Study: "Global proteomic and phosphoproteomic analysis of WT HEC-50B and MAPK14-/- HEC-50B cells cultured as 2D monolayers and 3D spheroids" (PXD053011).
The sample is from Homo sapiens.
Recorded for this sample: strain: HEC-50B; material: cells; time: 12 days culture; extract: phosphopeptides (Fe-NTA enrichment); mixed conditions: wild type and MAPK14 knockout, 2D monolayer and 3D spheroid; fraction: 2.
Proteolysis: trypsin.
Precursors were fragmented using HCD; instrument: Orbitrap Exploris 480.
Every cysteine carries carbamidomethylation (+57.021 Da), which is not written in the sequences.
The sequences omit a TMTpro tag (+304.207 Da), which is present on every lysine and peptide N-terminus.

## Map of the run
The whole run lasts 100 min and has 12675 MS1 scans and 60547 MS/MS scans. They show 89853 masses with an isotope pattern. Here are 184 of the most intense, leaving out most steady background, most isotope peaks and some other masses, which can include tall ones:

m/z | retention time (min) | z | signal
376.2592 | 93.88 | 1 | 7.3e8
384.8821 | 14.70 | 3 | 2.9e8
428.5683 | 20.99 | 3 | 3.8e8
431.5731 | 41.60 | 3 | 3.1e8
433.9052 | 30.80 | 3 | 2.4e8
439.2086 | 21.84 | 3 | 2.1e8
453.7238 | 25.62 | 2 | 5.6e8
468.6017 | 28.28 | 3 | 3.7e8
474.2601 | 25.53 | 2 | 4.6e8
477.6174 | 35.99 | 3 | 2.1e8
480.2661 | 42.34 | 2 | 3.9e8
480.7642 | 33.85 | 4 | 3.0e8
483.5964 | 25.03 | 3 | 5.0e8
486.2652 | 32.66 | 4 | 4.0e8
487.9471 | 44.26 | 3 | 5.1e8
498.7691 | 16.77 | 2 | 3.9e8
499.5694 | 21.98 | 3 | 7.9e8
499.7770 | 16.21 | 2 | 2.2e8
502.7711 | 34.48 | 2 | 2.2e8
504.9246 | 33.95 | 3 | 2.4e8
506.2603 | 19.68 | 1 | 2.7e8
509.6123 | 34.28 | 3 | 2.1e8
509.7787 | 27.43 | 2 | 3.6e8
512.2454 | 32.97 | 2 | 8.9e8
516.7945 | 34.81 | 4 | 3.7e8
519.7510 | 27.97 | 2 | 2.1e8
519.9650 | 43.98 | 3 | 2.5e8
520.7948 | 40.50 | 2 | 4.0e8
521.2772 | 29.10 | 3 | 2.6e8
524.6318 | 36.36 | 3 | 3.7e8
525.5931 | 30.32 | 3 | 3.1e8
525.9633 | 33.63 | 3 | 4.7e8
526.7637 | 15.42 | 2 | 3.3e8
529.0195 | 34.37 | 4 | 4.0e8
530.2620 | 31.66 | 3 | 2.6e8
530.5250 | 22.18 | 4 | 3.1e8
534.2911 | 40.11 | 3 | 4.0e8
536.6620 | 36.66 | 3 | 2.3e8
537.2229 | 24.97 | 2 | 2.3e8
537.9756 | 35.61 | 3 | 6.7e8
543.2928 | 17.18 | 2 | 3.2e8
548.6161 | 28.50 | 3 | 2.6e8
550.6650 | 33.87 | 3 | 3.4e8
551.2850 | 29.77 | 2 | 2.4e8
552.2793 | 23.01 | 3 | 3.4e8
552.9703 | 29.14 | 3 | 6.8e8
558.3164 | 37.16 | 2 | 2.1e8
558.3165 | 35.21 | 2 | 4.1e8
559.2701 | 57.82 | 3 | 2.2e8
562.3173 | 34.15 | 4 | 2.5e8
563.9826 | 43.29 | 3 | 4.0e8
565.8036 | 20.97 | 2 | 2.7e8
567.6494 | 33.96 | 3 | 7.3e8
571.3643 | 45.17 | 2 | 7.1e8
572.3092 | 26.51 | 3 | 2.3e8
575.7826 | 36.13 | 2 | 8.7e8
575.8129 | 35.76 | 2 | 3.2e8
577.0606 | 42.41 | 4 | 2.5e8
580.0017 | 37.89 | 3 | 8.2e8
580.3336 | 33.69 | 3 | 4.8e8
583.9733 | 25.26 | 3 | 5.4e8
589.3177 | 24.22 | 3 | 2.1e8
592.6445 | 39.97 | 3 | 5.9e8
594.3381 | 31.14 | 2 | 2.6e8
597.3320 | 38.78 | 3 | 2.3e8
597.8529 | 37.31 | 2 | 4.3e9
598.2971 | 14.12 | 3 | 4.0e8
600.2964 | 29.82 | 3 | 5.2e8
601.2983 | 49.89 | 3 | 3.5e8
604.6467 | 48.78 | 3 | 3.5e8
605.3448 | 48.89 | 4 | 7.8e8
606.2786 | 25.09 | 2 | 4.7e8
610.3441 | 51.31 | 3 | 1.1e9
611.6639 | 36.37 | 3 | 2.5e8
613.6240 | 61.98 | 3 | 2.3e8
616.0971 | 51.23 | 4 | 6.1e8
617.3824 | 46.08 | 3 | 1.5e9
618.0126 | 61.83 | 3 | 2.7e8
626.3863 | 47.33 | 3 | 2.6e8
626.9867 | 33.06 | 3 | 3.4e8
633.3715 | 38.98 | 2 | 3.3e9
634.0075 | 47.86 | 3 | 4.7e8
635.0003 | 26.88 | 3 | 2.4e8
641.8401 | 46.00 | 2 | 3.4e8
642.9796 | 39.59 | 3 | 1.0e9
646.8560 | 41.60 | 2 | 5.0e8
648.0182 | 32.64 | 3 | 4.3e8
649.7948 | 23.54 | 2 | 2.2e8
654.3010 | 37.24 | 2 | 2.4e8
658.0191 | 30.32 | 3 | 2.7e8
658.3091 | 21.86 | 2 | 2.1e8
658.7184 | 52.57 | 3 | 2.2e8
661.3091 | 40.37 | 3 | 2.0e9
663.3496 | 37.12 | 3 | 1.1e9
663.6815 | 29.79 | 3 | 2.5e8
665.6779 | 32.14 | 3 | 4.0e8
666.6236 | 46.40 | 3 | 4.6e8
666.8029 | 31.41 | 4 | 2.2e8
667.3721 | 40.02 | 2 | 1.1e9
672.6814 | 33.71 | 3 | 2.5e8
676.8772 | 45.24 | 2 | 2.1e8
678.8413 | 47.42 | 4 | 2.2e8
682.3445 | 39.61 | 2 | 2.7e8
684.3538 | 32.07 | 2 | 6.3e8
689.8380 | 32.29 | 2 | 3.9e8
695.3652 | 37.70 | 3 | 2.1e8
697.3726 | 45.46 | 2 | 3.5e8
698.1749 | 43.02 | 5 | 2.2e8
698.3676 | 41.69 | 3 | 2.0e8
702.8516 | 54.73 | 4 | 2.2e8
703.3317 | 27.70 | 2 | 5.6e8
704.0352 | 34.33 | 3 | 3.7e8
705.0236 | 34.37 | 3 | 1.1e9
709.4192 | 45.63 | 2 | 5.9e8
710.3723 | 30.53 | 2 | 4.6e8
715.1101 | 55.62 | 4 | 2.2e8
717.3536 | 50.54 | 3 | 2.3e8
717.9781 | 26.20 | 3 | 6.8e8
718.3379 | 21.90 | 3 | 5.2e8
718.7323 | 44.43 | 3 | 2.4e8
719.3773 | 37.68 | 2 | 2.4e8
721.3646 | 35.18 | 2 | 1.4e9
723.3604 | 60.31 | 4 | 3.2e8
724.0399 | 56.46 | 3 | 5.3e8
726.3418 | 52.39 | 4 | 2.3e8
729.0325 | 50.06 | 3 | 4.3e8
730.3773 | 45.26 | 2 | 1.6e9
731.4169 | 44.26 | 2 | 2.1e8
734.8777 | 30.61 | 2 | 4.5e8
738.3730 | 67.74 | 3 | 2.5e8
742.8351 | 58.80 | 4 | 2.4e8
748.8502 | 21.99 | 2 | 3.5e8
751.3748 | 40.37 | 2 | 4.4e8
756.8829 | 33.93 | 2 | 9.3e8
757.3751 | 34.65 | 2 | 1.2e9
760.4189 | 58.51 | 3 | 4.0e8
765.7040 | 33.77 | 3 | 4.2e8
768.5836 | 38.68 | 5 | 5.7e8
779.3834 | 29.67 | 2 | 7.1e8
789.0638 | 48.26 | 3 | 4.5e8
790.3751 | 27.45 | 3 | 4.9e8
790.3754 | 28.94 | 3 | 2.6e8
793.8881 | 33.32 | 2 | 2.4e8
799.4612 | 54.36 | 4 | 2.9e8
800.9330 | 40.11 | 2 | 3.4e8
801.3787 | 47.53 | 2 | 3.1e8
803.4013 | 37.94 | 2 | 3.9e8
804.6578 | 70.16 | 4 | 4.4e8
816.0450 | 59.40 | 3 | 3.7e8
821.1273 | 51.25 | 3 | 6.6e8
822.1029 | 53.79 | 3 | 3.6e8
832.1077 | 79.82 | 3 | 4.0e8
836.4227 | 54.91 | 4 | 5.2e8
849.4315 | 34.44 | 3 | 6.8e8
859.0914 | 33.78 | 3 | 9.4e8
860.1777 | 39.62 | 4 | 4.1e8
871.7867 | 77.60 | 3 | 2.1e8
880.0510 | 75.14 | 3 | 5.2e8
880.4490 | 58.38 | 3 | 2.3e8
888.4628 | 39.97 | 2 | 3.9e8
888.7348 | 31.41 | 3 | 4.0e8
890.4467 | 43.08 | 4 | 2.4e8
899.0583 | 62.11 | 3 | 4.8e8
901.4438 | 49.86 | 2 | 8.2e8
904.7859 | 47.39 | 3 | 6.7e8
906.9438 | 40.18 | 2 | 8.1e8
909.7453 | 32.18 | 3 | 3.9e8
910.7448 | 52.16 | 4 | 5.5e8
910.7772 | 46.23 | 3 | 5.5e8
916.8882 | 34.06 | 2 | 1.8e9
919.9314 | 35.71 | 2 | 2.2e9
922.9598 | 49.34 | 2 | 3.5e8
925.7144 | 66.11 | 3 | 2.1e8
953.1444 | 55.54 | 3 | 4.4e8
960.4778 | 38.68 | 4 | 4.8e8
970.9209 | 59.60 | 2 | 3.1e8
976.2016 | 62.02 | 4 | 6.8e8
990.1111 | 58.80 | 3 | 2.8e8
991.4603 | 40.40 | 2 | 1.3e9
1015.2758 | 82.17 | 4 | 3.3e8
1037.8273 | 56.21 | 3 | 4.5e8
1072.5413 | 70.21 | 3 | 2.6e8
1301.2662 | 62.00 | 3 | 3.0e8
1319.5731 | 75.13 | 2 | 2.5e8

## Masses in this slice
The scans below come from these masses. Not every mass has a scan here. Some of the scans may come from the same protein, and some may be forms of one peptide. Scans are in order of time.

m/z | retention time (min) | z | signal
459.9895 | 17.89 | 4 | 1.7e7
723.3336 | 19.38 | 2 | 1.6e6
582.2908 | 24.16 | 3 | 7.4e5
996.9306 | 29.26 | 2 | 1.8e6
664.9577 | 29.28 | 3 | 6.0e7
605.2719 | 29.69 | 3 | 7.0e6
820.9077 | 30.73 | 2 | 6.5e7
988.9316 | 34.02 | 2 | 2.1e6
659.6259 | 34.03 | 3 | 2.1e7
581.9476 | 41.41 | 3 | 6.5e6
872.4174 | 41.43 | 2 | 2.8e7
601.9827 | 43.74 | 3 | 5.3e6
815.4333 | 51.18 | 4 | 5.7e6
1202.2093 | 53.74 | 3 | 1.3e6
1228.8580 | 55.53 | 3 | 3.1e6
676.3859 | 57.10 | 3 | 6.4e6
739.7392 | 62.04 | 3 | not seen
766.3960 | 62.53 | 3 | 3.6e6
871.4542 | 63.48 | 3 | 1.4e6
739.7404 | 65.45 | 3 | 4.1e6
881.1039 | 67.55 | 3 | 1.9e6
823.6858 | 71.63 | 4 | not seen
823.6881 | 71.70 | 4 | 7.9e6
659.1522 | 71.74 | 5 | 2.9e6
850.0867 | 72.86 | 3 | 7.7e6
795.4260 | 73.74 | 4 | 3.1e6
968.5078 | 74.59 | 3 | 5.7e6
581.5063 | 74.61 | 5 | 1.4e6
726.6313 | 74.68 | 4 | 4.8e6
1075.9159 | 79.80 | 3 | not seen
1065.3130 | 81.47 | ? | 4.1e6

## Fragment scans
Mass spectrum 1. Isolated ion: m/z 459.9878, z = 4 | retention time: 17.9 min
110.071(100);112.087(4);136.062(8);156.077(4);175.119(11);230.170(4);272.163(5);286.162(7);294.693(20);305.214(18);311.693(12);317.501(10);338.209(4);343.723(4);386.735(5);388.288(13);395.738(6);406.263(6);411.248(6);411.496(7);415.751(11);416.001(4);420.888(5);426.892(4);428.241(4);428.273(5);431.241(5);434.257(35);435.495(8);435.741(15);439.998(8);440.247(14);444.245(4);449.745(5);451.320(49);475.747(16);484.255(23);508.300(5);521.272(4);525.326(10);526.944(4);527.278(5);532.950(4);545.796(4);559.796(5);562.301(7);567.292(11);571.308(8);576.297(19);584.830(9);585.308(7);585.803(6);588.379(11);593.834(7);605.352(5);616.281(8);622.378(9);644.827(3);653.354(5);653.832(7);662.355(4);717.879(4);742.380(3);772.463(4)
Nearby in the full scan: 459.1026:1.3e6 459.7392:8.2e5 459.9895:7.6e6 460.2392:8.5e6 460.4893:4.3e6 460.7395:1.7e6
Peak annotations: 110.07: immonium H, 112.09: immonium R-17, 286.16: b2^2+, 294.69: y2^2+, 305.21: tag ion, 338.21: y3^2+, 386.74: y4^2+, 406.26: a1, 434.26: b1, 435.50: parent-98^4+, 449.75: b5^2+, 451.32: y1, 484.26: b6-98^2+, 576.30: b8-98^2+, 584.83: y8-98^2+, 588.38: y2, 616.28: b8-18^2+, 644.83: b9-98^2+, 653.35: y9-98^2+, 742.38: b4, 772.46: y4
Plausible peptides:
- EHGNRS[+79.9663]PSHK, high, 99%
Source protein: Zinc finger and BTB domain-containing protein 38 (ZBTB38, Q8NAP3)

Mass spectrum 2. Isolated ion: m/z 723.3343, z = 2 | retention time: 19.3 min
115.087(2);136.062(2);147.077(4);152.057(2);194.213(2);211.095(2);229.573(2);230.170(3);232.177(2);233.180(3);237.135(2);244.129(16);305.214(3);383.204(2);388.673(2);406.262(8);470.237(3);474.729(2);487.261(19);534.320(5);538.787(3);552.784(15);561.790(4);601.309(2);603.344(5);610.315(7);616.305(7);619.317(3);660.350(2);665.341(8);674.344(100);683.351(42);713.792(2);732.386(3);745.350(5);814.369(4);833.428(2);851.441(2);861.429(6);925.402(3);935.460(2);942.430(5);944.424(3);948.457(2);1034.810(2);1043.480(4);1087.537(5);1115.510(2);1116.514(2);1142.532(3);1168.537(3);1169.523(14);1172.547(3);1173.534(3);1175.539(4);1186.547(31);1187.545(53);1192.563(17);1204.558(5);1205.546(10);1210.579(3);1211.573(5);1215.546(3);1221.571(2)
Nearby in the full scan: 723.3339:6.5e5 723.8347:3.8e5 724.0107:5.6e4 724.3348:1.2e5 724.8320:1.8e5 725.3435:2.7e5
Peak annotations: 147.08: y1, 244.13: y2, 305.21: tag ion, 383.20: y3-17, 406.26: b1, 470.24: y4-17, 487.26: y4, 534.32: b2, 552.78: b7-98^2+, 601.31: b8-98^2+, 603.34: b3-98, 616.31: y5, 674.34: parent-98^2+, 732.39: b4-98, 745.35: y6, 814.37: y7-98, 861.43: b5-98, 942.43: y8-98, 948.46: b6-98
Plausible peptides:
- TQS[+79.9663]EESRPQ, high, 99%
Source protein: Cyclic AMP-dependent transcription factor ATF-2 (ATF2, P15336)

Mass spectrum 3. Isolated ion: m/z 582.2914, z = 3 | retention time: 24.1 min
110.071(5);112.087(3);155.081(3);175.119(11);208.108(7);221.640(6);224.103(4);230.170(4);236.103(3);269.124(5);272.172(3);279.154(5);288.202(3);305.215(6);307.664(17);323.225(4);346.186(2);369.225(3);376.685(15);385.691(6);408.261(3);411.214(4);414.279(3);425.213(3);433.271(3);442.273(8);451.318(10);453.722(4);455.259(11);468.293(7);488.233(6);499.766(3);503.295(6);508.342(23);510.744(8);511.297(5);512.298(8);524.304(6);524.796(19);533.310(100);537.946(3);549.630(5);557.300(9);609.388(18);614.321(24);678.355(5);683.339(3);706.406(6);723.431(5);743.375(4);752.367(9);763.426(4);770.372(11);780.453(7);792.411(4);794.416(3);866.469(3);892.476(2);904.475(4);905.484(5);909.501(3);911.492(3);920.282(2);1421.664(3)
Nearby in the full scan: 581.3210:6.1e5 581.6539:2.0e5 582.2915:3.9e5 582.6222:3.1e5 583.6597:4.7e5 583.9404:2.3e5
Peak annotations: 110.07: immonium H, 221.64: b1^2+, 269.12: internal PGN, 279.15: b2^2+, 305.22: tag ion, 307.66: b3^2+, 385.69: b5-98^2+, 414.28: a1, 442.27: b1, 451.32: y1, 508.34: y2, 549.63: parent-98^3+, 557.30: b2, 609.39: y3, 614.32: b3, 683.34: b4-18, 706.41: y4-17, 723.43: y4, 763.43: y5-17, 770.37: b5-98, 780.45: y5
Plausible peptides:
- HDGSS[+79.9663]PGNTGK, medium, 80%
- HDGS[+79.9663]SPGNTGK, very low, 20%
Positional isomers that this scan does not fully resolve.
Source protein: Zinc finger and BTB domain-containing protein 38 (ZBTB38, Q8NAP3)

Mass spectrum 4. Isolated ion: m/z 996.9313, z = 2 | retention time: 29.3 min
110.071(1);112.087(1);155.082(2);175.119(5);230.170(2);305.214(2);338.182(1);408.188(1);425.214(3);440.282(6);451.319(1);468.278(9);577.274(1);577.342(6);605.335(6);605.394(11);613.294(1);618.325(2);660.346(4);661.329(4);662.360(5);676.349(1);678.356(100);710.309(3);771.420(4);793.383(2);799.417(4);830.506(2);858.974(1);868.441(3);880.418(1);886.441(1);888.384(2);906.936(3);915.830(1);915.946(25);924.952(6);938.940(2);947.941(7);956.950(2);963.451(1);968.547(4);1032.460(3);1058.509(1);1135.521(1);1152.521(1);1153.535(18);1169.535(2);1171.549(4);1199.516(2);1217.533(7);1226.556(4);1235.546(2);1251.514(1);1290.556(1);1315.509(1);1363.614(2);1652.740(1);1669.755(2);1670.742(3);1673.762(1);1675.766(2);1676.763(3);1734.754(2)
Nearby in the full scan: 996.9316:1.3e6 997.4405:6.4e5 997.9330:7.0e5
Peak annotations: 110.07: immonium H, 112.09: immonium R-17, 155.08: internal PG, 175.12: y1, 305.21: tag ion, 338.18: y2, 408.19: y3-17, 425.21: y3, 440.28: a1, 468.28: b1, 577.34: a2, 605.34: b2, 660.35: y6-18, 661.33: y6-17, 662.36: b3, 678.36: y6, 771.42: a4, 793.38: y7, 799.42: b4, 868.44: b5-98, 880.42: y8, 947.94: parent-98^2+, 963.45: y9-64, 1217.53: b8-98, 1251.51: b8-64, 1290.56: y12-98, 1315.51: b8
Plausible peptides:
- YHGHS[+79.9663]M[+15.9949]SDPGVSYR, fairly high, 85%
- YHGHSM[+15.9949]S[+79.9663]DPGVSYR, very low, 10%
Positional isomers that this scan does not fully resolve.
Source protein: Pyruvate dehydrogenase E1 component subunit alpha, somatic form, mitochondrial (PDHA1, P08559) (or a close relative)

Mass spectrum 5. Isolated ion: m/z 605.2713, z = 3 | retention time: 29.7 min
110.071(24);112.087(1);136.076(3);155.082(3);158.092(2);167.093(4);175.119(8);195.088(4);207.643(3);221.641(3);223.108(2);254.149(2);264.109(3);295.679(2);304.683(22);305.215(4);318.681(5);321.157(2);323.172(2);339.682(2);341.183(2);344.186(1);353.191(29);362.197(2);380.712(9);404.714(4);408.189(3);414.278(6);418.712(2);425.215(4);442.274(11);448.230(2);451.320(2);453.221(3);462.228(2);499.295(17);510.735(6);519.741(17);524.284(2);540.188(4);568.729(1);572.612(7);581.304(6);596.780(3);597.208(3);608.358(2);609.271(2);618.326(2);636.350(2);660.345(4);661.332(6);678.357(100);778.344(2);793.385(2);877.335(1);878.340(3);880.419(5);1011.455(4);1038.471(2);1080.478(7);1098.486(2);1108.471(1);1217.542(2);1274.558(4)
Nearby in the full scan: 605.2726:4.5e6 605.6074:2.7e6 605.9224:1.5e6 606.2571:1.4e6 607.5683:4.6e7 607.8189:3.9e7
Compared with scan 4, this peptide measures about 179.06 Da lighter. Recurring here: scan 4's y1, y3, y6, y7 and y8.
Peak annotations: 110.07: immonium H, 112.09: immonium R-17, 136.08: immonium Y, 155.08: internal PG, 158.09: y1-17, 167.09: internal GH-28, 175.12: y1, 195.09: internal GH, 221.64: b1^2+, 254.15: internal PGV, 305.22: tag ion, 318.68: b3^2+, 321.16: y2-17, 339.68: y6^2+, 341.18: internal PGVS, 353.19: b4-98^2+, 408.19: y3-17, 414.28: a1, 418.71: b5-98^2+, 425.22: y3, 442.27: b1, 462.23: b6-98^2+, 499.30: b2, 519.74: b7-98^2+, 524.28: y4, 568.73: b7^2+, 572.61: parent-98^3+, 581.30: y5, 596.78: b9-98^2+, 608.36: a3, 609.27: y11-98^2+, 636.35: b3, 660.35: y6-18, 661.33: y6-17, 678.36: y6, 793.39: y7, 880.42: y8, 1011.46: y9, 1038.47: b7-98, 1080.48: y10-98, 1217.54: y11-98, 1274.56: y12-98
Plausible peptides:
- HGHS[+79.9663]MSDPGVSYR, high, 99%
Source protein: Pyruvate dehydrogenase E1 component subunit alpha, somatic form, mitochondrial (PDHA1, P08559) (or a close relative)

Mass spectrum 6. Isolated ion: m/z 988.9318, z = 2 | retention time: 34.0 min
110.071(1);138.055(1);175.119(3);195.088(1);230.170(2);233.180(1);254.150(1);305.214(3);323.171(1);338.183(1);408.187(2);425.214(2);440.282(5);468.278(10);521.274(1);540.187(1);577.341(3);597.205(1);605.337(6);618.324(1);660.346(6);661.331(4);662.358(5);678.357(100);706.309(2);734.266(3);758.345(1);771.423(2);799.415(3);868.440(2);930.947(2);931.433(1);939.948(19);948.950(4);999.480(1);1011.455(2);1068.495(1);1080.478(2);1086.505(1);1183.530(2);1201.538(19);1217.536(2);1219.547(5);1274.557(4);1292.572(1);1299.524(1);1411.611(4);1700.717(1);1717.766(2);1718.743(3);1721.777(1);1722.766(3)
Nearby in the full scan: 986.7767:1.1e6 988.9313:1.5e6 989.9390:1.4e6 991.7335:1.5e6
Relative to scan 4, the neutral mass is about 16.00 Da lighter. The peaks in common include scan 4's b1, b2, b3, b4, y1, y2, y3 and y6. Shifted by that mass: that scan's b8 to 1299.52.
Peak annotations: 110.07: immonium H, 175.12: y1, 195.09: internal HG, 254.15: internal PGV, 305.21: tag ion, 338.18: y2, 408.19: y3-17, 425.21: y3, 440.28: a1, 468.28: b1, 577.34: a2, 605.34: b2, 660.35: y6-18, 661.33: y6-17, 662.36: b3, 678.36: y6, 706.31: y13-98^2+, 771.42: a4, 799.42: b4, 868.44: b5-98, 939.95: parent-98^2+, 999.48: b6-98, 1011.46: y9, 1080.48: y10-98, 1086.51: b7-98, 1201.54: b8-98, 1217.54: y11-98, 1274.56: y12-98, 1299.52: b8, 1411.61: y13-98
Plausible peptides:
- YHGHS[+79.9663]MSDPGVSYR, high, 99%
Source protein: Pyruvate dehydrogenase E1 component subunit alpha, somatic form, mitochondrial (PDHA1, P08559) (or a close relative)

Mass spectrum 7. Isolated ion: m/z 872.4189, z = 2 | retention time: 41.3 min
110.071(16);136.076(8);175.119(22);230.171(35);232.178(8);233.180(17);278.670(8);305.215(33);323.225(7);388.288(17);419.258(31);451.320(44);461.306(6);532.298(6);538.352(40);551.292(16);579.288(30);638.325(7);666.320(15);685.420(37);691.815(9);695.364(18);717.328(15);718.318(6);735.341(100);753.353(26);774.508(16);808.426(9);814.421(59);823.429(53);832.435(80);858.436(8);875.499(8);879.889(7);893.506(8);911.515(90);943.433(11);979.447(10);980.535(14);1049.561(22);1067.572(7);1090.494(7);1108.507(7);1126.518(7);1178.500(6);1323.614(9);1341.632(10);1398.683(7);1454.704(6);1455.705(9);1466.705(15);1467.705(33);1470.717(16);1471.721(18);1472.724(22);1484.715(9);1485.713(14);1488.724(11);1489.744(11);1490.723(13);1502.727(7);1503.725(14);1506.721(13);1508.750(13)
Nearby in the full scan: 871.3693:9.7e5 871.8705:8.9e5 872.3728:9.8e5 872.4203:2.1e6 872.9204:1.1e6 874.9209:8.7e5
Peak annotations: 305.22: tag ion, 419.26: b1, 451.32: y1, 538.35: y2, 551.29: a2, 579.29: b2, 638.33: a3, 666.32: b3, 685.42: y3, 735.34: b4-98, 823.43: parent-98^2+, 893.51: y5-18, 911.52: y5, 980.54: y6-98, 1067.57: y7-98, 1108.51: b7-98
Plausible peptides:
- NCSS[+79.9663]PEFSK, high, 99%
Source protein: Copine-1 (CPNE1, Q99829)

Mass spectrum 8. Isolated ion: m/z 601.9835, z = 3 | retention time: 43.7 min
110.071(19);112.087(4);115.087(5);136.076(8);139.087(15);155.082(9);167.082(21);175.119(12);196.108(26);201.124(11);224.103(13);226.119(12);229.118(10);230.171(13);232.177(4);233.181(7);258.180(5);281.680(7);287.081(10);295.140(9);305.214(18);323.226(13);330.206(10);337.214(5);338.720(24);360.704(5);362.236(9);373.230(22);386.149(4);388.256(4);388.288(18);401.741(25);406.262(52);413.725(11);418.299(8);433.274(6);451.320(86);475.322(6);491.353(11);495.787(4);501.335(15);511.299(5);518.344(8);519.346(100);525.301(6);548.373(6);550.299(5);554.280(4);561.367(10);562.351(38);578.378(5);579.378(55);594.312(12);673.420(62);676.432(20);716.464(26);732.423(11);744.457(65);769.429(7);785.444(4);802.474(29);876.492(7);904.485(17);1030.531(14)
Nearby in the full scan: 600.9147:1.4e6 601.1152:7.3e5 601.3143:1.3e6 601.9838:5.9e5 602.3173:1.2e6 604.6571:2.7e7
Peak annotations: 155.08: internal PG, 226.12: internal PQ, 281.68: y2-17^2+, 305.21: tag ion, 330.21: y3-17^2+, 338.72: y3^2+, 373.23: y4-98^2+, 386.15: internal PGAC, 401.74: y5-98^2+, 406.26: b1, 451.32: y1, 491.35: a2, 501.34: b2-18, 519.35: b2, 561.37: y2-18, 562.35: y2-17, 579.38: y2, 594.31: y9-98^2+, 673.42: b4, 676.43: y3, 716.46: a5, 744.46: b5, 802.47: y5-98, 876.49: a6, 904.49: b6, 1030.53: b8-98
Plausible peptides:
- TLPGACGS[+79.9663]PQK, high, 99%
Source protein: DNA repair protein REV1 (REV1, Q9UBZ9)

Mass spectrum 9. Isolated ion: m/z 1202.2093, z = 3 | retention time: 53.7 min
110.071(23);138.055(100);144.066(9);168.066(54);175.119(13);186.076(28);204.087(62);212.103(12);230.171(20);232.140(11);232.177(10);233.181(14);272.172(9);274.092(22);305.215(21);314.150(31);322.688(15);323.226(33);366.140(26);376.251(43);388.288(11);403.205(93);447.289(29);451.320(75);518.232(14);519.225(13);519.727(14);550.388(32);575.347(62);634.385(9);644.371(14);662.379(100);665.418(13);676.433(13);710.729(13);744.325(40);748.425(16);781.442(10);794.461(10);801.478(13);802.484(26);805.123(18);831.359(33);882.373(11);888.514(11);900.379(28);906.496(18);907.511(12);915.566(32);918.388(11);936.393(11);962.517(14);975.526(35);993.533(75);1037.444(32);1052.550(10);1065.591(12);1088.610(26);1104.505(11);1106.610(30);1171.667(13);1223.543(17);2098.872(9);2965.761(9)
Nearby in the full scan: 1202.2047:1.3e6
Peak annotations: 110.07: immonium H, 175.12: y1, 212.10: internal PN, 232.14: y2, 305.22: tag ion, 376.25: b1, 403.21: y5, 447.29: b2, 518.23: y6, 519.23: y11-98^2+, 519.73: y11-98^2+ isotope, 575.35: b3, 634.39: a4, 644.37: b4-18, 662.38: b4, 744.33: y8, 831.36: y9, 900.38: y10-98, 906.50: b6, 975.53: b7-18, 993.53: b7, 1037.44: y11-98, 1088.61: b8-18, 1106.61: b8, 1223.54: y13-98
Plausible peptides:
- AAQSPFSIPNSSSGPYGSQDSVHS[+79.9663]SPEDGGGGR selected as M+1, fairly high, 90%
- AAQSPFSIPNSSSGPYGSQDSVHSS[+79.9663]PEDGGGGR selected as M+1, very low, 10%
Positional isomers that this scan does not fully resolve.
Source protein: E3 ubiquitin-protein ligase ZNRF2 (ZNRF2, Q8NHG8)

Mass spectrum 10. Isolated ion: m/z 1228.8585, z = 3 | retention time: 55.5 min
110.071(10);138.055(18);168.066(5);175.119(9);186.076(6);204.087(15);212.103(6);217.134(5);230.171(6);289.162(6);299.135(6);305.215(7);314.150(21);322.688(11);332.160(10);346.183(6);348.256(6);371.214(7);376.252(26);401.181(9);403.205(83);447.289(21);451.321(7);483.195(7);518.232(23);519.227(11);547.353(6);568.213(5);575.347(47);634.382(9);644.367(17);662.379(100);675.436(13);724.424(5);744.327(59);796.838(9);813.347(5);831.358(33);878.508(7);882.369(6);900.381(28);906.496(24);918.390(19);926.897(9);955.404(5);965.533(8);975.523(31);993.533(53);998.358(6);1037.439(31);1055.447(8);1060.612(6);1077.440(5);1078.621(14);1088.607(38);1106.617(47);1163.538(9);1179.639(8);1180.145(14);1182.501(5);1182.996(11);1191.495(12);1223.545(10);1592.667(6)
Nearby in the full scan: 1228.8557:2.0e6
Peak annotations: 110.07: immonium H, 175.12: y1, 212.10: internal PN, 289.16: y3, 305.22: tag ion, 314.15: internal SPF-18, 332.16: internal SPF, 346.18: y4, 348.26: a1, 376.25: b1, 403.21: y5, 447.29: b2, 518.23: y6, 519.23: y11-98^2+, 547.35: a3, 568.21: y11^2+, 575.35: b3, 634.38: a4, 644.37: b4-18, 662.38: b4, 744.33: y8, 813.35: y9-18, 831.36: y9, 878.51: a6, 900.38: y10-98, 906.50: b6, 965.53: a7, 975.52: b7-18, 993.53: b7, 998.36: y10, 1037.44: y11-98, 1078.62: a8, 1088.61: b8-18, 1106.62: b8, 1223.55: y13-98
Plausible peptides:
- AAQSPFSIPNS[+79.9663]SSGPYGSQDSVHS[+79.9663]SPEDGGGGR selected as M+1, very low, 15%
- AAQSPFSIPNSSSGPYGS[+79.9663]QDSVHS[+79.9663]SPEDGGGGR selected as M+1, very low, 10%
- AAQSPFSIPNSS[+79.9663]SGPYGSQDSVHS[+79.9663]SPEDGGGGR selected as M+1, very low, 10%
- AAQSPFSIPNS[+79.9663]SSGPYGSQDSVHSS[+79.9663]PEDGGGGR selected as M+1, very low, 10%
- something else, low, 55%
Positional isomers that this scan does not fully resolve.
Source protein: E3 ubiquitin-protein ligase ZNRF2 (ZNRF2, Q8NHG8), if the peptide is right

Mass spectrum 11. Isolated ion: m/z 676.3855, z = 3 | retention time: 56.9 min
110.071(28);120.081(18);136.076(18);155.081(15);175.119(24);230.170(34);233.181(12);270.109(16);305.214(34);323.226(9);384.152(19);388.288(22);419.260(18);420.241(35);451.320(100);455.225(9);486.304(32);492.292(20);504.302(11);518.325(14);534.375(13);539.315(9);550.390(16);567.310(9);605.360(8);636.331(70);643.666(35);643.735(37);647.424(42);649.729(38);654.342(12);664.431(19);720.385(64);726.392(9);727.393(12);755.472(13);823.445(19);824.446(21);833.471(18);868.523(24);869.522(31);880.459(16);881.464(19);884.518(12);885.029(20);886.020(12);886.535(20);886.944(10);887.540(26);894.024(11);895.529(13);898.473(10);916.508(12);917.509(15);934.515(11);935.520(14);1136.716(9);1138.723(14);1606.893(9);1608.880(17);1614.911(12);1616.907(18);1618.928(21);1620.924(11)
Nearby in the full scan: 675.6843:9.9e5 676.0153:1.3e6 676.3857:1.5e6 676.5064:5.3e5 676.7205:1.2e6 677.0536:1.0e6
Peak annotations: 120.08: immonium F, 305.21: tag ion, 420.24: b1, 451.32: y1, 534.38: y4^2+, 539.32: a2, 567.31: b2, 636.33: b3-98, 647.42: y6^2+, 755.47: y8-98^2+
Plausible peptides:
- DFS[+79.9663]PEALKK, high, 99%
Source protein: Eukaryotic translation initiation factor 3 subunit H (EIF3H, O15372)

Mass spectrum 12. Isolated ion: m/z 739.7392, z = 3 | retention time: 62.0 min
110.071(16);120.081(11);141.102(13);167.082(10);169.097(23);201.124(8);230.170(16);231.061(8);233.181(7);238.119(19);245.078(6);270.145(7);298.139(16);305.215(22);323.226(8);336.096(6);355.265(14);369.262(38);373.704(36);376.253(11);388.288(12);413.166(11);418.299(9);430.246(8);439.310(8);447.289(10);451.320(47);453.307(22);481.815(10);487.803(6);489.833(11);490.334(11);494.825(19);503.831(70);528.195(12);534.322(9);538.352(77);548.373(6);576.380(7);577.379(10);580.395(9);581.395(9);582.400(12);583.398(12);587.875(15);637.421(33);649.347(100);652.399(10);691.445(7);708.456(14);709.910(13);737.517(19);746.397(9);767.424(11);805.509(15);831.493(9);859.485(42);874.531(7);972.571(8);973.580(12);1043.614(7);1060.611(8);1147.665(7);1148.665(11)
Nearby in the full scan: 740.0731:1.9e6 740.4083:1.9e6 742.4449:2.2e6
Peak annotations: 305.22: tag ion, 336.10: internal S[+79.9663]PA, 376.25: b1, 447.29: b2, 451.32: y1, 534.32: b3, 538.35: y2, 637.42: y3, 649.35: b4, 708.46: y4, 746.40: b5, 805.51: y5, 831.49: a6, 859.49: b6, 874.53: y6-98, 972.57: b7, 1147.67: y9-98
Plausible peptides:
- AASDPLLSSVS[+79.9663]PAVSK, medium, 80%
- AASDPLLSS[+79.9663]VSPAVSK, very low, 10%
- AASDPLLS[+79.9663]SVSPAVSK, very low, 10%
Positional isomers that this scan does not fully resolve.
Source protein: Transcription factor E3 (TFE3, P19532)

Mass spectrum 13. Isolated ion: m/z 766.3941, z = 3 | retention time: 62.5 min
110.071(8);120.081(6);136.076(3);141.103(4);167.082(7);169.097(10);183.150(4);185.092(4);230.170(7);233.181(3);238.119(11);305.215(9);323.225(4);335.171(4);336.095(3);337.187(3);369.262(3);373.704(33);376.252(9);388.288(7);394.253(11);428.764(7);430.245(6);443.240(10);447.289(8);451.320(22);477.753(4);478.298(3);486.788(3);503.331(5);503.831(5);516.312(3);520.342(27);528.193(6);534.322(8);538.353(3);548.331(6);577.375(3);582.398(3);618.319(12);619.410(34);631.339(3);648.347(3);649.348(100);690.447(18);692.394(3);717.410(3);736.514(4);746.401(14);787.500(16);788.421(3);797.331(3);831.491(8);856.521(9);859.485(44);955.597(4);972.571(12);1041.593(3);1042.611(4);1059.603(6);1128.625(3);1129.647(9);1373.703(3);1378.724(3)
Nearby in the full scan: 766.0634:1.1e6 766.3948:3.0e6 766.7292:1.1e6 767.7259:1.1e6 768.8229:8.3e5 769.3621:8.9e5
Peak annotations: 141.10: internal PA-28, 169.10: internal PA, 305.22: tag ion, 336.10: internal S[+79.9663]PA, 376.25: b1, 394.25: y5-98^2+, 443.24: y5^2+, 447.29: b2, 451.32: y1, 477.75: y6-98^2+, 516.31: b3-18, 520.34: y2-98, 534.32: b3, 618.32: y2, 619.41: y3-98, 631.34: b4-18, 649.35: b4, 690.45: y4-98, 746.40: b5, 787.50: y5-98, 788.42: y4, 831.49: a6, 859.49: b6, 972.57: b7, 1041.59: b8-18, 1059.60: b8, 1128.63: b9-18
Plausible peptides:
- AASDPLLSSVS[+79.9663]PAVS[+79.9663]K, fairly high, 95%
Source protein: Transcription factor E3 (TFE3, P19532)

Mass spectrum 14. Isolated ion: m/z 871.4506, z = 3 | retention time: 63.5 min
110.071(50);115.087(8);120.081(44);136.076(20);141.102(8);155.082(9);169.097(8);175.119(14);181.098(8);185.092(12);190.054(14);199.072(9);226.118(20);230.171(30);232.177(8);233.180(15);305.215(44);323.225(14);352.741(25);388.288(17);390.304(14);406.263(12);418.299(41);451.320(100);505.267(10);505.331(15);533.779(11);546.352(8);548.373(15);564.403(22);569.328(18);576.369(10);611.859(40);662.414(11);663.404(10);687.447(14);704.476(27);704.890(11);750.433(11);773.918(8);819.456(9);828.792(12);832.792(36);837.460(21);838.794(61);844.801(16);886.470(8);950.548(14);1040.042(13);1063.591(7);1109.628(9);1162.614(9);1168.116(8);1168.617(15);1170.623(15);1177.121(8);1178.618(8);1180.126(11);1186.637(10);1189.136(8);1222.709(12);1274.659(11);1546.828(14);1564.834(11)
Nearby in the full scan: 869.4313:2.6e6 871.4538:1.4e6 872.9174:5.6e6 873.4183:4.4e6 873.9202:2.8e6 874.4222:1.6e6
Peak annotations: 120.08: immonium F, 305.22: tag ion, 352.74: y3^2+, 390.30: a1, 418.30: b1, 451.32: y1, 505.33: b2, 548.37: a3, 576.37: b3, 611.86: y7^2+, 663.40: b4, 687.45: y3-17, 704.48: y3, 704.89: y9^2+, 750.43: b5, 819.46: b6-18, 837.46: b6, 838.79: parent-98^3+, 950.55: b7, 1109.63: y6, 1222.71: y7, 1564.83: y11-98
Plausible peptides:
- LSASSSISS[+79.9663]ADLFEEPRK, low, 60%
- LSASSSIS[+79.9663]SADLFEEPRK, very low, 35%
Positional isomers that this scan does not fully resolve.
Source protein: ADP-ribosylation factor GTPase-activating protein 3 (ARFGAP3, Q9NP61)

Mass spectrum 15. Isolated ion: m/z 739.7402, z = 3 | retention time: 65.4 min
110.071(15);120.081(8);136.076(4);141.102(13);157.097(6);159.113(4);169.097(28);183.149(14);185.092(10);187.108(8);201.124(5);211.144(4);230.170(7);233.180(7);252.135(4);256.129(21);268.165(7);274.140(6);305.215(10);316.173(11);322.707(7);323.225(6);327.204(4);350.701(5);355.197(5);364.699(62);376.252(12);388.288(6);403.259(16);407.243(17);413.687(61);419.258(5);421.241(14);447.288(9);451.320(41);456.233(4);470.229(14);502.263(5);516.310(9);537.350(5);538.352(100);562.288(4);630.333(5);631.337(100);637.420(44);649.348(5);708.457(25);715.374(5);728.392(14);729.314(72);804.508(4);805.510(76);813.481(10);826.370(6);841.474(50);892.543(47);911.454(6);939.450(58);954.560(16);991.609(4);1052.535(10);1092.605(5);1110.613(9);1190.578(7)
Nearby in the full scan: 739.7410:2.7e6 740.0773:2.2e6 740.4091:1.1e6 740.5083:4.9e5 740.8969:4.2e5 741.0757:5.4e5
Compared with scan 13, the neutral mass is about 79.96 Da lighter. Recurring here: scan 13's b1, b2 and y1. Shifted by that mass, divided by the ion's charge: that scan's y2 to 538.35, y4 to 708.46, y5^2+ to 403.26.
Peak annotations: 141.10: internal PA-28, 157.10: internal SP-28, 159.11: internal SV-28, 169.10: internal PA, 183.15: internal PL-28, 185.09: internal SP, 187.11: internal SV, 201.12: internal LS, 211.14: internal PL, 256.13: internal SPA, 268.17: internal PAV, 274.14: internal SSV, 305.22: tag ion, 355.20: internal VSPA, 376.25: b1, 403.26: y5^2+, 447.29: b2, 451.32: y1, 516.31: b3-98, 538.35: y2, 631.34: b4-98, 637.42: y3, 708.46: y4, 728.39: b5-98, 729.31: b4, 805.51: y5, 826.37: b5, 841.47: b6-98, 892.54: y6, 911.45: a6, 939.45: b6, 954.56: b7-98, 991.61: y7, 1052.54: b7
Plausible peptides:
- AAS[+79.9663]DPLLSSVSPAVSK, high, 99%
Source protein: Transcription factor E3 (TFE3, P19532)

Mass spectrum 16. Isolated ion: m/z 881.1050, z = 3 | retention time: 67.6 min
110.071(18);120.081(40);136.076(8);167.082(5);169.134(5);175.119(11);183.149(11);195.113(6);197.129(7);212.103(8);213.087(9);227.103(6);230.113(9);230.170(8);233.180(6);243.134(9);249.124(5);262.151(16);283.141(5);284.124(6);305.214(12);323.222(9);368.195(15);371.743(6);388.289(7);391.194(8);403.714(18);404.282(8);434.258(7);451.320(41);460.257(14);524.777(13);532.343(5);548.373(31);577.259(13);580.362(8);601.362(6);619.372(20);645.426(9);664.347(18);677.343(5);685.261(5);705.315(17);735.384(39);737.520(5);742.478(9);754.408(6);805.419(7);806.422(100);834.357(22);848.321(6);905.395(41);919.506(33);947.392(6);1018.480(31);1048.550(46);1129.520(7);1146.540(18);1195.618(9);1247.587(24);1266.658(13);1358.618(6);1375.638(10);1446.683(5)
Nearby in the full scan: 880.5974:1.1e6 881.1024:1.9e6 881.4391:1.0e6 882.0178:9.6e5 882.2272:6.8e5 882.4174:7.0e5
Peak annotations: 120.08: immonium F, 175.12: y1, 212.10: internal QT-18, 230.11: internal QT, 243.13: internal LE, 262.15: y2, 305.21: tag ion, 391.19: y3, 434.26: b1, 577.26: y5, 664.35: b3, 705.32: y6, 735.38: b4, 806.42: b5, 834.36: y7, 905.40: y8, 919.51: b6, 1018.48: y9, 1048.55: b7, 1129.52: y10-17, 1146.54: y10, 1195.62: b8, 1247.59: y11, 1266.66: b9, 1358.62: y12-17, 1375.64: y12, 1446.68: y13
Plausible peptides:
- ETEAALEFAQTQLAEQGEESR, high, 99%
Source protein: Glucose-induced degradation protein 8 homolog (GID8, Q9NWU2)

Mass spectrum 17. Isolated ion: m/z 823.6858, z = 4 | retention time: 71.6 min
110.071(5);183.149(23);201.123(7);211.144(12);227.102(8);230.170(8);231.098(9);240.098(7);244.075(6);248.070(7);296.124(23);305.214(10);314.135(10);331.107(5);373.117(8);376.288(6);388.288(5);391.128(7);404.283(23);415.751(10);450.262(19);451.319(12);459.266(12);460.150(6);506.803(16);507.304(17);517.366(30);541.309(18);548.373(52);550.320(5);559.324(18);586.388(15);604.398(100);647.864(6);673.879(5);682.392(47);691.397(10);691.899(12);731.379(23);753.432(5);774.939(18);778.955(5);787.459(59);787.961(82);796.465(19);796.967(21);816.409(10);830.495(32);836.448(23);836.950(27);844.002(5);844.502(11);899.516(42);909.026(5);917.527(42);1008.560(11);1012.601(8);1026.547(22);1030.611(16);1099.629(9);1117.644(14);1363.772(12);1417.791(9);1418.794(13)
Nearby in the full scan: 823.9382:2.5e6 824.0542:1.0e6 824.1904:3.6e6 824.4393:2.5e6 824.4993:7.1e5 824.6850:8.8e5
Peak annotations: 110.07: immonium H, 183.15: internal IP-28, 201.12: internal LS, 211.14: internal IP, 227.10: internal PE, 231.10: internal TE, 248.07: internal SC, 296.12: internal SPE-18, 305.21: tag ion, 314.14: internal SPE, 373.12: internal CTE-18, 376.29: a1, 391.13: internal CTE, 404.28: b1, 451.32: y1, 517.37: b2, 548.37: y2, 586.39: b3-18, 604.40: b3, 682.39: y9-98^2+, 731.38: y9^2+, 787.46: y11-98^2+, 787.96: y11-98^2+ isotope, 830.50: b5, 836.45: y11^2+, 836.95: y11^2+ isotope, 844.00: y12-98^2+, 899.52: b6-18, 917.53: b6, 1012.60: b7-18, 1030.61: b7, 1099.63: b8-18, 1117.64: b8, 1363.77: y9-98
Plausible peptides:
- VLSPESLSCTEIPIPLNERHS[+79.9663]PK, high, 99%
Source protein: Junctional cadherin 5-associated protein (JCAD, Q9P266)

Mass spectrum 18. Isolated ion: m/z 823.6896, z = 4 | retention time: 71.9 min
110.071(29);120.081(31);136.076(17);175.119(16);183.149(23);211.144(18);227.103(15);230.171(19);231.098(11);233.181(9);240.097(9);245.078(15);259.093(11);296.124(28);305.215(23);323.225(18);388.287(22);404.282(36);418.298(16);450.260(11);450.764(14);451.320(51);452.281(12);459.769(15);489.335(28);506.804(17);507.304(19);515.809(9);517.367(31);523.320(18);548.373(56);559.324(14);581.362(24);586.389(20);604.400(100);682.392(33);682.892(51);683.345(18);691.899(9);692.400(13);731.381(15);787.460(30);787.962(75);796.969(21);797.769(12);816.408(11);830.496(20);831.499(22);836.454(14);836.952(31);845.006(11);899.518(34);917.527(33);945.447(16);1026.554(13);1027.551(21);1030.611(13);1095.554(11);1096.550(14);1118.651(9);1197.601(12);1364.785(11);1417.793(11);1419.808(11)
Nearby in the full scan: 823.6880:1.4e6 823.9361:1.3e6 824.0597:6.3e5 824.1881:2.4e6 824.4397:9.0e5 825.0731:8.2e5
The same precursor as scan 17 and at about the same time. Recurring here: scan 17's b3, b5, b6, b7, y1, y2, y9^2+ and y11^2+.
Peak annotations: 110.07: immonium H, 305.22: tag ion, 404.28: b1, 451.32: y1, 517.37: b2, 548.37: y2, 586.39: b3-18, 604.40: b3, 682.39: y9-98^2+, 682.89: y9-98^2+ isotope, 731.38: y9^2+, 787.46: y11-98^2+, 830.50: b5, 836.45: y11^2+, 899.52: b6-18, 917.53: b6, 1030.61: b7
Plausible peptides:
- VLSPESLSCTEIPIPLNERHS[+79.9663]PK, fairly high, 90%
Source protein: Junctional cadherin 5-associated protein (JCAD, Q9P266)

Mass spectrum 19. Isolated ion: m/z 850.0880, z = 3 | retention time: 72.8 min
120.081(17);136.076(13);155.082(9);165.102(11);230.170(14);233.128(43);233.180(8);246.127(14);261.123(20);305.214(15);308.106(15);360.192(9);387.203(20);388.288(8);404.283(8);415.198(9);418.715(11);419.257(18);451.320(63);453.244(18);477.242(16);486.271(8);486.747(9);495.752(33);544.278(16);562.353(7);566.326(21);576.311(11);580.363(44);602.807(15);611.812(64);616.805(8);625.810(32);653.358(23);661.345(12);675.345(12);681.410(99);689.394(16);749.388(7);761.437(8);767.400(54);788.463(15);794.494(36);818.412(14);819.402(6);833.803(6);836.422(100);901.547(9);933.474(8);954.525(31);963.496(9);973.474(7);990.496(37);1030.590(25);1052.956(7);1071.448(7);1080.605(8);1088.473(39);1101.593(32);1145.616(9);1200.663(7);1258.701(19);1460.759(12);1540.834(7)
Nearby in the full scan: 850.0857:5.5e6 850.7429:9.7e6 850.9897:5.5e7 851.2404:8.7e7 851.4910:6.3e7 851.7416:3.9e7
Peak annotations: 120.08: immonium F, 136.08: immonium Y, 155.08: internal PG, 233.13: internal PY-28, 261.12: internal PY, 305.21: tag ion, 308.11: internal FC, 360.19: internal PYV, 415.20: internal PGPY, 419.26: b1, 451.32: y1, 562.35: y2-18, 566.33: b2, 580.36: y2, 653.36: b3, 681.41: y3, 749.39: b4-18, 767.40: b4, 794.49: y4, 836.42: b5-98, 933.47: b6-98, 954.53: y5, 990.50: b7-98, 1071.45: b7-17, 1088.47: b7, 1101.59: y6, 1200.66: y7
Plausible peptides:
- NFSNS[+79.9663]PGPYVFCITEK, high, 99%
Source protein: Zinc finger and BTB domain-containing protein 38 (ZBTB38, Q8NAP3)
Apparently also in the isolation window: VLEDSDLKKSDIDEIVLVGGSTR, charge 4, m/z 850.99; its peaks: 477.24: y5, 576.31: y6, 689.39: y7, 761.44: b4, 788.46: y8, 901.55: y9, 963.50: b6, 1030.59: y10, 1145.62: y11, 1258.70: y12, 1460.76: y14

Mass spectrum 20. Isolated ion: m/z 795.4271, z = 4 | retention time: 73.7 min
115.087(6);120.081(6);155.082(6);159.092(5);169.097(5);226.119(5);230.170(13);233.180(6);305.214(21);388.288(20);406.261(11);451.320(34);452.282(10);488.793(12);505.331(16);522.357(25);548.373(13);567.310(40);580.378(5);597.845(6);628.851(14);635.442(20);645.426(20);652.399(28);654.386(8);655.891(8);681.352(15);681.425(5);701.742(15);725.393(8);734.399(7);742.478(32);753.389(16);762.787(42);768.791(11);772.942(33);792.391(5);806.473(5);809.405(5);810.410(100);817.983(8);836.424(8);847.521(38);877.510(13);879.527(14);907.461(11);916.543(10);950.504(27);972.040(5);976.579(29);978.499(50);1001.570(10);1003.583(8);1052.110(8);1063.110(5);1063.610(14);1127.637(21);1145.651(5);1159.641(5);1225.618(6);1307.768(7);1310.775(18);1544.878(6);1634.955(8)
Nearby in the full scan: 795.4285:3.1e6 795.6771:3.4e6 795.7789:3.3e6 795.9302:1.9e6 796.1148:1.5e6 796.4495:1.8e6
Peak annotations: 120.08: immonium F, 155.08: internal GP, 159.09: immonium W, 169.10: internal PA, 226.12: internal GPA, 305.21: tag ion, 451.32: y1, 452.28: b1, 505.33: y2-17, 522.36: y2, 567.31: b2, 580.38: internal FK, 635.44: y3, 681.43: internal TFK, 725.39: a3, 734.40: y14^3+, 753.39: b3, 810.41: b4, 847.52: y5, 879.53: internal PTTFK, 907.46: b5, 916.54: y6-98, 950.50: a6, 976.58: internal PPTTFK, 978.50: b6, 1003.58: y13-98^2+, 1052.11: y14-98^2+, 1127.64: y8-98, 1225.62: y8
Plausible peptides:
- FDWGPAPPTTFKPNS[+79.9663]PDLAK, high, 98%
Source protein: Protocadherin-9 (PCDH9, Q9HC56)

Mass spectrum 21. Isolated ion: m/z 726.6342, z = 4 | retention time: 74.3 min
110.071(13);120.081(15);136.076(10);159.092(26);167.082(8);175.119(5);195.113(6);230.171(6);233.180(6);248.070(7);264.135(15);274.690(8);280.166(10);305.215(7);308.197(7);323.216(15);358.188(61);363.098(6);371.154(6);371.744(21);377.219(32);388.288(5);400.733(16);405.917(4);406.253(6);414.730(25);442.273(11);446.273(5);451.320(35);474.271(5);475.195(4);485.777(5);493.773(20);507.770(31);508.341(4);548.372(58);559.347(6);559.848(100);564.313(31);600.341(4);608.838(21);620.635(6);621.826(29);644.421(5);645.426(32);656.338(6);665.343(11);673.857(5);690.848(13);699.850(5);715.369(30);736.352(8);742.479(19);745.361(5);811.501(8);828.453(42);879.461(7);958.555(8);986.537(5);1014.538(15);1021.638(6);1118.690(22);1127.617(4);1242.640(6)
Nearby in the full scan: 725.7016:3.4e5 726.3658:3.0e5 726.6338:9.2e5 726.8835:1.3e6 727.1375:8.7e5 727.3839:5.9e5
Peak annotations: 110.07: immonium H, 159.09: immonium W, 195.11: internal PP, 248.07: internal SC, 274.69: y2^2+, 305.22: tag ion, 308.20: internal PPL, 323.22: y3^2+, 358.19: b4^2+, 363.10: internal DSC, 371.74: y4^2+, 406.25: y5-98^2+, 414.73: b5^2+, 442.27: b1, 451.32: y1, 475.20: internal PPLS[+79.9663], 507.77: b6^2+, 548.37: y2, 559.85: y8-98^2+, 564.31: b7^2+, 600.34: b3, 608.84: y8^2+, 621.83: b8^2+, 645.43: y3, 656.34: b9-18^2+, 665.34: b9^2+, 715.37: b4, 736.35: b10-18^2+, 742.48: y4, 745.36: b10^2+, 811.50: y5-98, 828.45: b5, 986.54: a6, 1014.54: b6, 1021.64: y7-98, 1118.69: y8-98, 1127.62: b7, 1242.64: b8
Plausible peptides:
- HGTDLWLDSCVVPPLS[+79.9663]PPPK, high, 99%
Source protein: ADP-ribosylation factor GTPase-activating protein 3 (ARFGAP3, Q9NP61)

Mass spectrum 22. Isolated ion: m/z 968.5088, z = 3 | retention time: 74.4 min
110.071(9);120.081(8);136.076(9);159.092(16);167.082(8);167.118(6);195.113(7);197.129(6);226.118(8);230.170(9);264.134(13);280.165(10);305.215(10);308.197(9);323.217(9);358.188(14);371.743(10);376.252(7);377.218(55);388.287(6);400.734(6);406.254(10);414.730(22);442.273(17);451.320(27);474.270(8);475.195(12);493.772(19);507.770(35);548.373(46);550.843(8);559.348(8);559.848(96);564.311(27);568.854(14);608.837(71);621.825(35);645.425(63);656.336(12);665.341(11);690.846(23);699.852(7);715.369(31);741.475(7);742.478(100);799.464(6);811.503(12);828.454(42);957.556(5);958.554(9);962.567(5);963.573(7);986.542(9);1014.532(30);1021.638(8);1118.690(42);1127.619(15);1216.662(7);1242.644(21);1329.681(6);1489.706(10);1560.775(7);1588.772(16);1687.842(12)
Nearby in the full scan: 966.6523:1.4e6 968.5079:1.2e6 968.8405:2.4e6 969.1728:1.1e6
The same neutral mass as scan 21, at another charge and at about the same time. The peaks in common include that scan's b9^2+, y1, y2, y3, y3^2+, y4, y4^2+ and y8^2+.
Peak annotations: 110.07: immonium H, 159.09: immonium W, 167.12: internal PP-28, 195.11: internal PP, 197.13: internal VP, 305.22: tag ion, 308.20: internal PPL, 323.22: y3^2+, 358.19: b4^2+, 371.74: y4^2+, 406.25: y5-98^2+, 414.73: b5^2+, 442.27: b1, 451.32: y1, 475.20: internal PPLS[+79.9663], 507.77: b6^2+, 548.37: y2, 559.85: y8-98^2+, 564.31: b7^2+, 608.84: y8^2+, 621.83: b8^2+, 645.43: y3, 656.34: b9-18^2+, 665.34: b9^2+, 715.37: b4, 742.48: y4, 811.50: y5-98, 828.45: b5, 986.54: a6, 1014.53: b6, 1021.64: y7-98, 1118.69: y8-98, 1127.62: b7, 1216.66: y8, 1242.64: b8, 1329.68: b9, 1489.71: b10, 1560.78: a11, 1588.77: b11, 1687.84: b12
Plausible peptides:
- HGTDLWLDSCVVPPLS[+79.9663]PPPK, high, 99%
Source protein: ADP-ribosylation factor GTPase-activating protein 3 (ARFGAP3, Q9NP61)

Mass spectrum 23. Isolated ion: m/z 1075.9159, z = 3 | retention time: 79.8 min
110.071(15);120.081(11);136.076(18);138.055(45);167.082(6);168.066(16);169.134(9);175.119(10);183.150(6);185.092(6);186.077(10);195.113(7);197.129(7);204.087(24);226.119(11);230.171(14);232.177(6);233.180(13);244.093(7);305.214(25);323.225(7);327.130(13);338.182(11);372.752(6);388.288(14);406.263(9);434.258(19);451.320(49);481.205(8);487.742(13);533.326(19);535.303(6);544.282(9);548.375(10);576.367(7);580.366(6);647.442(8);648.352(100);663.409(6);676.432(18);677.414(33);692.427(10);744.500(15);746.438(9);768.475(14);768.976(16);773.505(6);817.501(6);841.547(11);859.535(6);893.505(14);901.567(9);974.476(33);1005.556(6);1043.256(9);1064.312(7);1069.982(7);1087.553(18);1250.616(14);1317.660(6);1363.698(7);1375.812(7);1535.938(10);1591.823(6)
Peak annotations: 120.08: immonium F, 136.08: immonium Y, 305.21: tag ion, 327.13: internal DPN, 406.26: a1, 434.26: b1, 451.32: y1, 533.33: b2, 580.37: y2, 648.35: b3, 663.41: y6-98^2+, 677.41: y3, 746.44: y4-98, 768.48: y8-98^2+, 768.98: y8-98^2+ isotope, 893.51: y5-98, 974.48: b6, 1087.55: b7, 1250.62: b8, 1363.70: b9, 1535.94: y8-98, 1591.82: b11
Plausible peptides:
- EVDPNDLYIVEPLKFS[+79.9663]PEK selected as M+1, high, 99%
Source protein: SUN domain-containing ossification factor (SUCO, Q9UBS9)

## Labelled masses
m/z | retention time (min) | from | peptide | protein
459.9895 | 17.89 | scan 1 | EHGNRS[+79.9663]PSHK | ZBTB38
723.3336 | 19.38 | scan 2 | TQS[+79.9663]EESRPQ | ATF2
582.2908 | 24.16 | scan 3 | HDGSS[+79.9663]PGNTGK (site uncertain) | ZBTB38
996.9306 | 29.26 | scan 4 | YHGHS[+79.9663]M[+15.9949]SDPGVSYR (site uncertain) | PDHA1 (or a close relative)
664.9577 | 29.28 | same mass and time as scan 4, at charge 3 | YHGHS[+79.9663]M[+15.9949]SDPGVSYR (site uncertain) | PDHA1 (or a close relative)
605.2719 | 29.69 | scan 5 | HGHS[+79.9663]MSDPGVSYR | PDHA1 (or a close relative)
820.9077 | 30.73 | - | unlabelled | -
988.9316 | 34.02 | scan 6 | YHGHS[+79.9663]MSDPGVSYR | PDHA1 (or a close relative)
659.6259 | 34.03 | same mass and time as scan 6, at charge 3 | YHGHS[+79.9663]MSDPGVSYR | PDHA1 (or a close relative)
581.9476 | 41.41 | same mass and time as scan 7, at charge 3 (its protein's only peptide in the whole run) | NCSS[+79.9663]PEFSK | CPNE1 (rests on one peptide)
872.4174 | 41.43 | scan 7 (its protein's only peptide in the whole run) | NCSS[+79.9663]PEFSK | CPNE1 (rests on one peptide)
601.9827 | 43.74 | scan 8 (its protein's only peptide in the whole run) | TLPGACGS[+79.9663]PQK | REV1 (rests on one peptide)
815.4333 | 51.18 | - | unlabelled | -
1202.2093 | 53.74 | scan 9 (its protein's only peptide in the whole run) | AAQSPFSIPNSSSGPYGSQDSVHS[+79.9663]SPEDGGGGR selected as M+1 (site uncertain) | ZNRF2 (rests on one peptide)
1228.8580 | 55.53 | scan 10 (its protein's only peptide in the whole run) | AAQSPFSIPNS[+79.9663]SSGPYGSQDSVHS[+79.9663]SPEDGGGGR selected as M+1 (only a guess) | ZNRF2, if the peptide is right (rests on one peptide)
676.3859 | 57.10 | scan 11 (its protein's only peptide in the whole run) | DFS[+79.9663]PEALKK | EIF3H (rests on one peptide)
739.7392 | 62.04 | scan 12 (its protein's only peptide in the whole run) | AASDPLLSSVS[+79.9663]PAVSK (site uncertain) | TFE3 (rests on one peptide)
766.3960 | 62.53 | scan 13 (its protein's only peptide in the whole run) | AASDPLLSSVS[+79.9663]PAVS[+79.9663]K | TFE3 (rests on one peptide)
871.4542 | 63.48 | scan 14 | LSASSSISS[+79.9663]ADLFEEPRK (site uncertain) | ARFGAP3
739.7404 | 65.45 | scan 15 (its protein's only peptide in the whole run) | AAS[+79.9663]DPLLSSVSPAVSK | TFE3 (rests on one peptide)
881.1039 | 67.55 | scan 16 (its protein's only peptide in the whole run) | ETEAALEFAQTQLAEQGEESR | GID8 (rests on one peptide)
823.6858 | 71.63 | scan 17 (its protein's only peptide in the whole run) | VLSPESLSCTEIPIPLNERHS[+79.9663]PK | JCAD (rests on one peptide)
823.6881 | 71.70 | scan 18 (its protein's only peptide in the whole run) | VLSPESLSCTEIPIPLNERHS[+79.9663]PK | JCAD (rests on one peptide)
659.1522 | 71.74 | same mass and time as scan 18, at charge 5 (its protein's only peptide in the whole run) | VLSPESLSCTEIPIPLNERHS[+79.9663]PK | JCAD (rests on one peptide)
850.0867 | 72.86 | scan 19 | NFSNS[+79.9663]PGPYVFCITEK | ZBTB38
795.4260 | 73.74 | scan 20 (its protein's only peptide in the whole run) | FDWGPAPPTTFKPNS[+79.9663]PDLAK | PCDH9 (rests on one peptide)
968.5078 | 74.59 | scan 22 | HGTDLWLDSCVVPPLS[+79.9663]PPPK | ARFGAP3
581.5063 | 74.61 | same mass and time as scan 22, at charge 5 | HGTDLWLDSCVVPPLS[+79.9663]PPPK | ARFGAP3
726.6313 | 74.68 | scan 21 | HGTDLWLDSCVVPPLS[+79.9663]PPPK | ARFGAP3
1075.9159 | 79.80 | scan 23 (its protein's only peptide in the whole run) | EVDPNDLYIVEPLKFS[+79.9663]PEK selected as M+1 | SUCO (rests on one peptide)
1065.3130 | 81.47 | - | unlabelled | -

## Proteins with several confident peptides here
- Scans 1, 3 and 19: 3 peptides of Zinc finger and BTB domain-containing protein 38 (ZBTB38, Q8NAP3). These scans cover residues 126-141, 240-250 and 942-951 of its 1195 residues.
- Scans 4, 5 and 6: 2 peptides of Pyruvate dehydrogenase E1 component subunit alpha, somatic form, mitochondrial (PDHA1, P08559). These scans cover residues 289-302 of its 390 residues. Each could also come from a close relative.
- Scans 14, 21 and 22: 2 peptides of ADP-ribosylation factor GTPase-activating protein 3 (ARFGAP3, Q9NP61). These scans cover residues 128-147 and 450-467 of its 516 residues.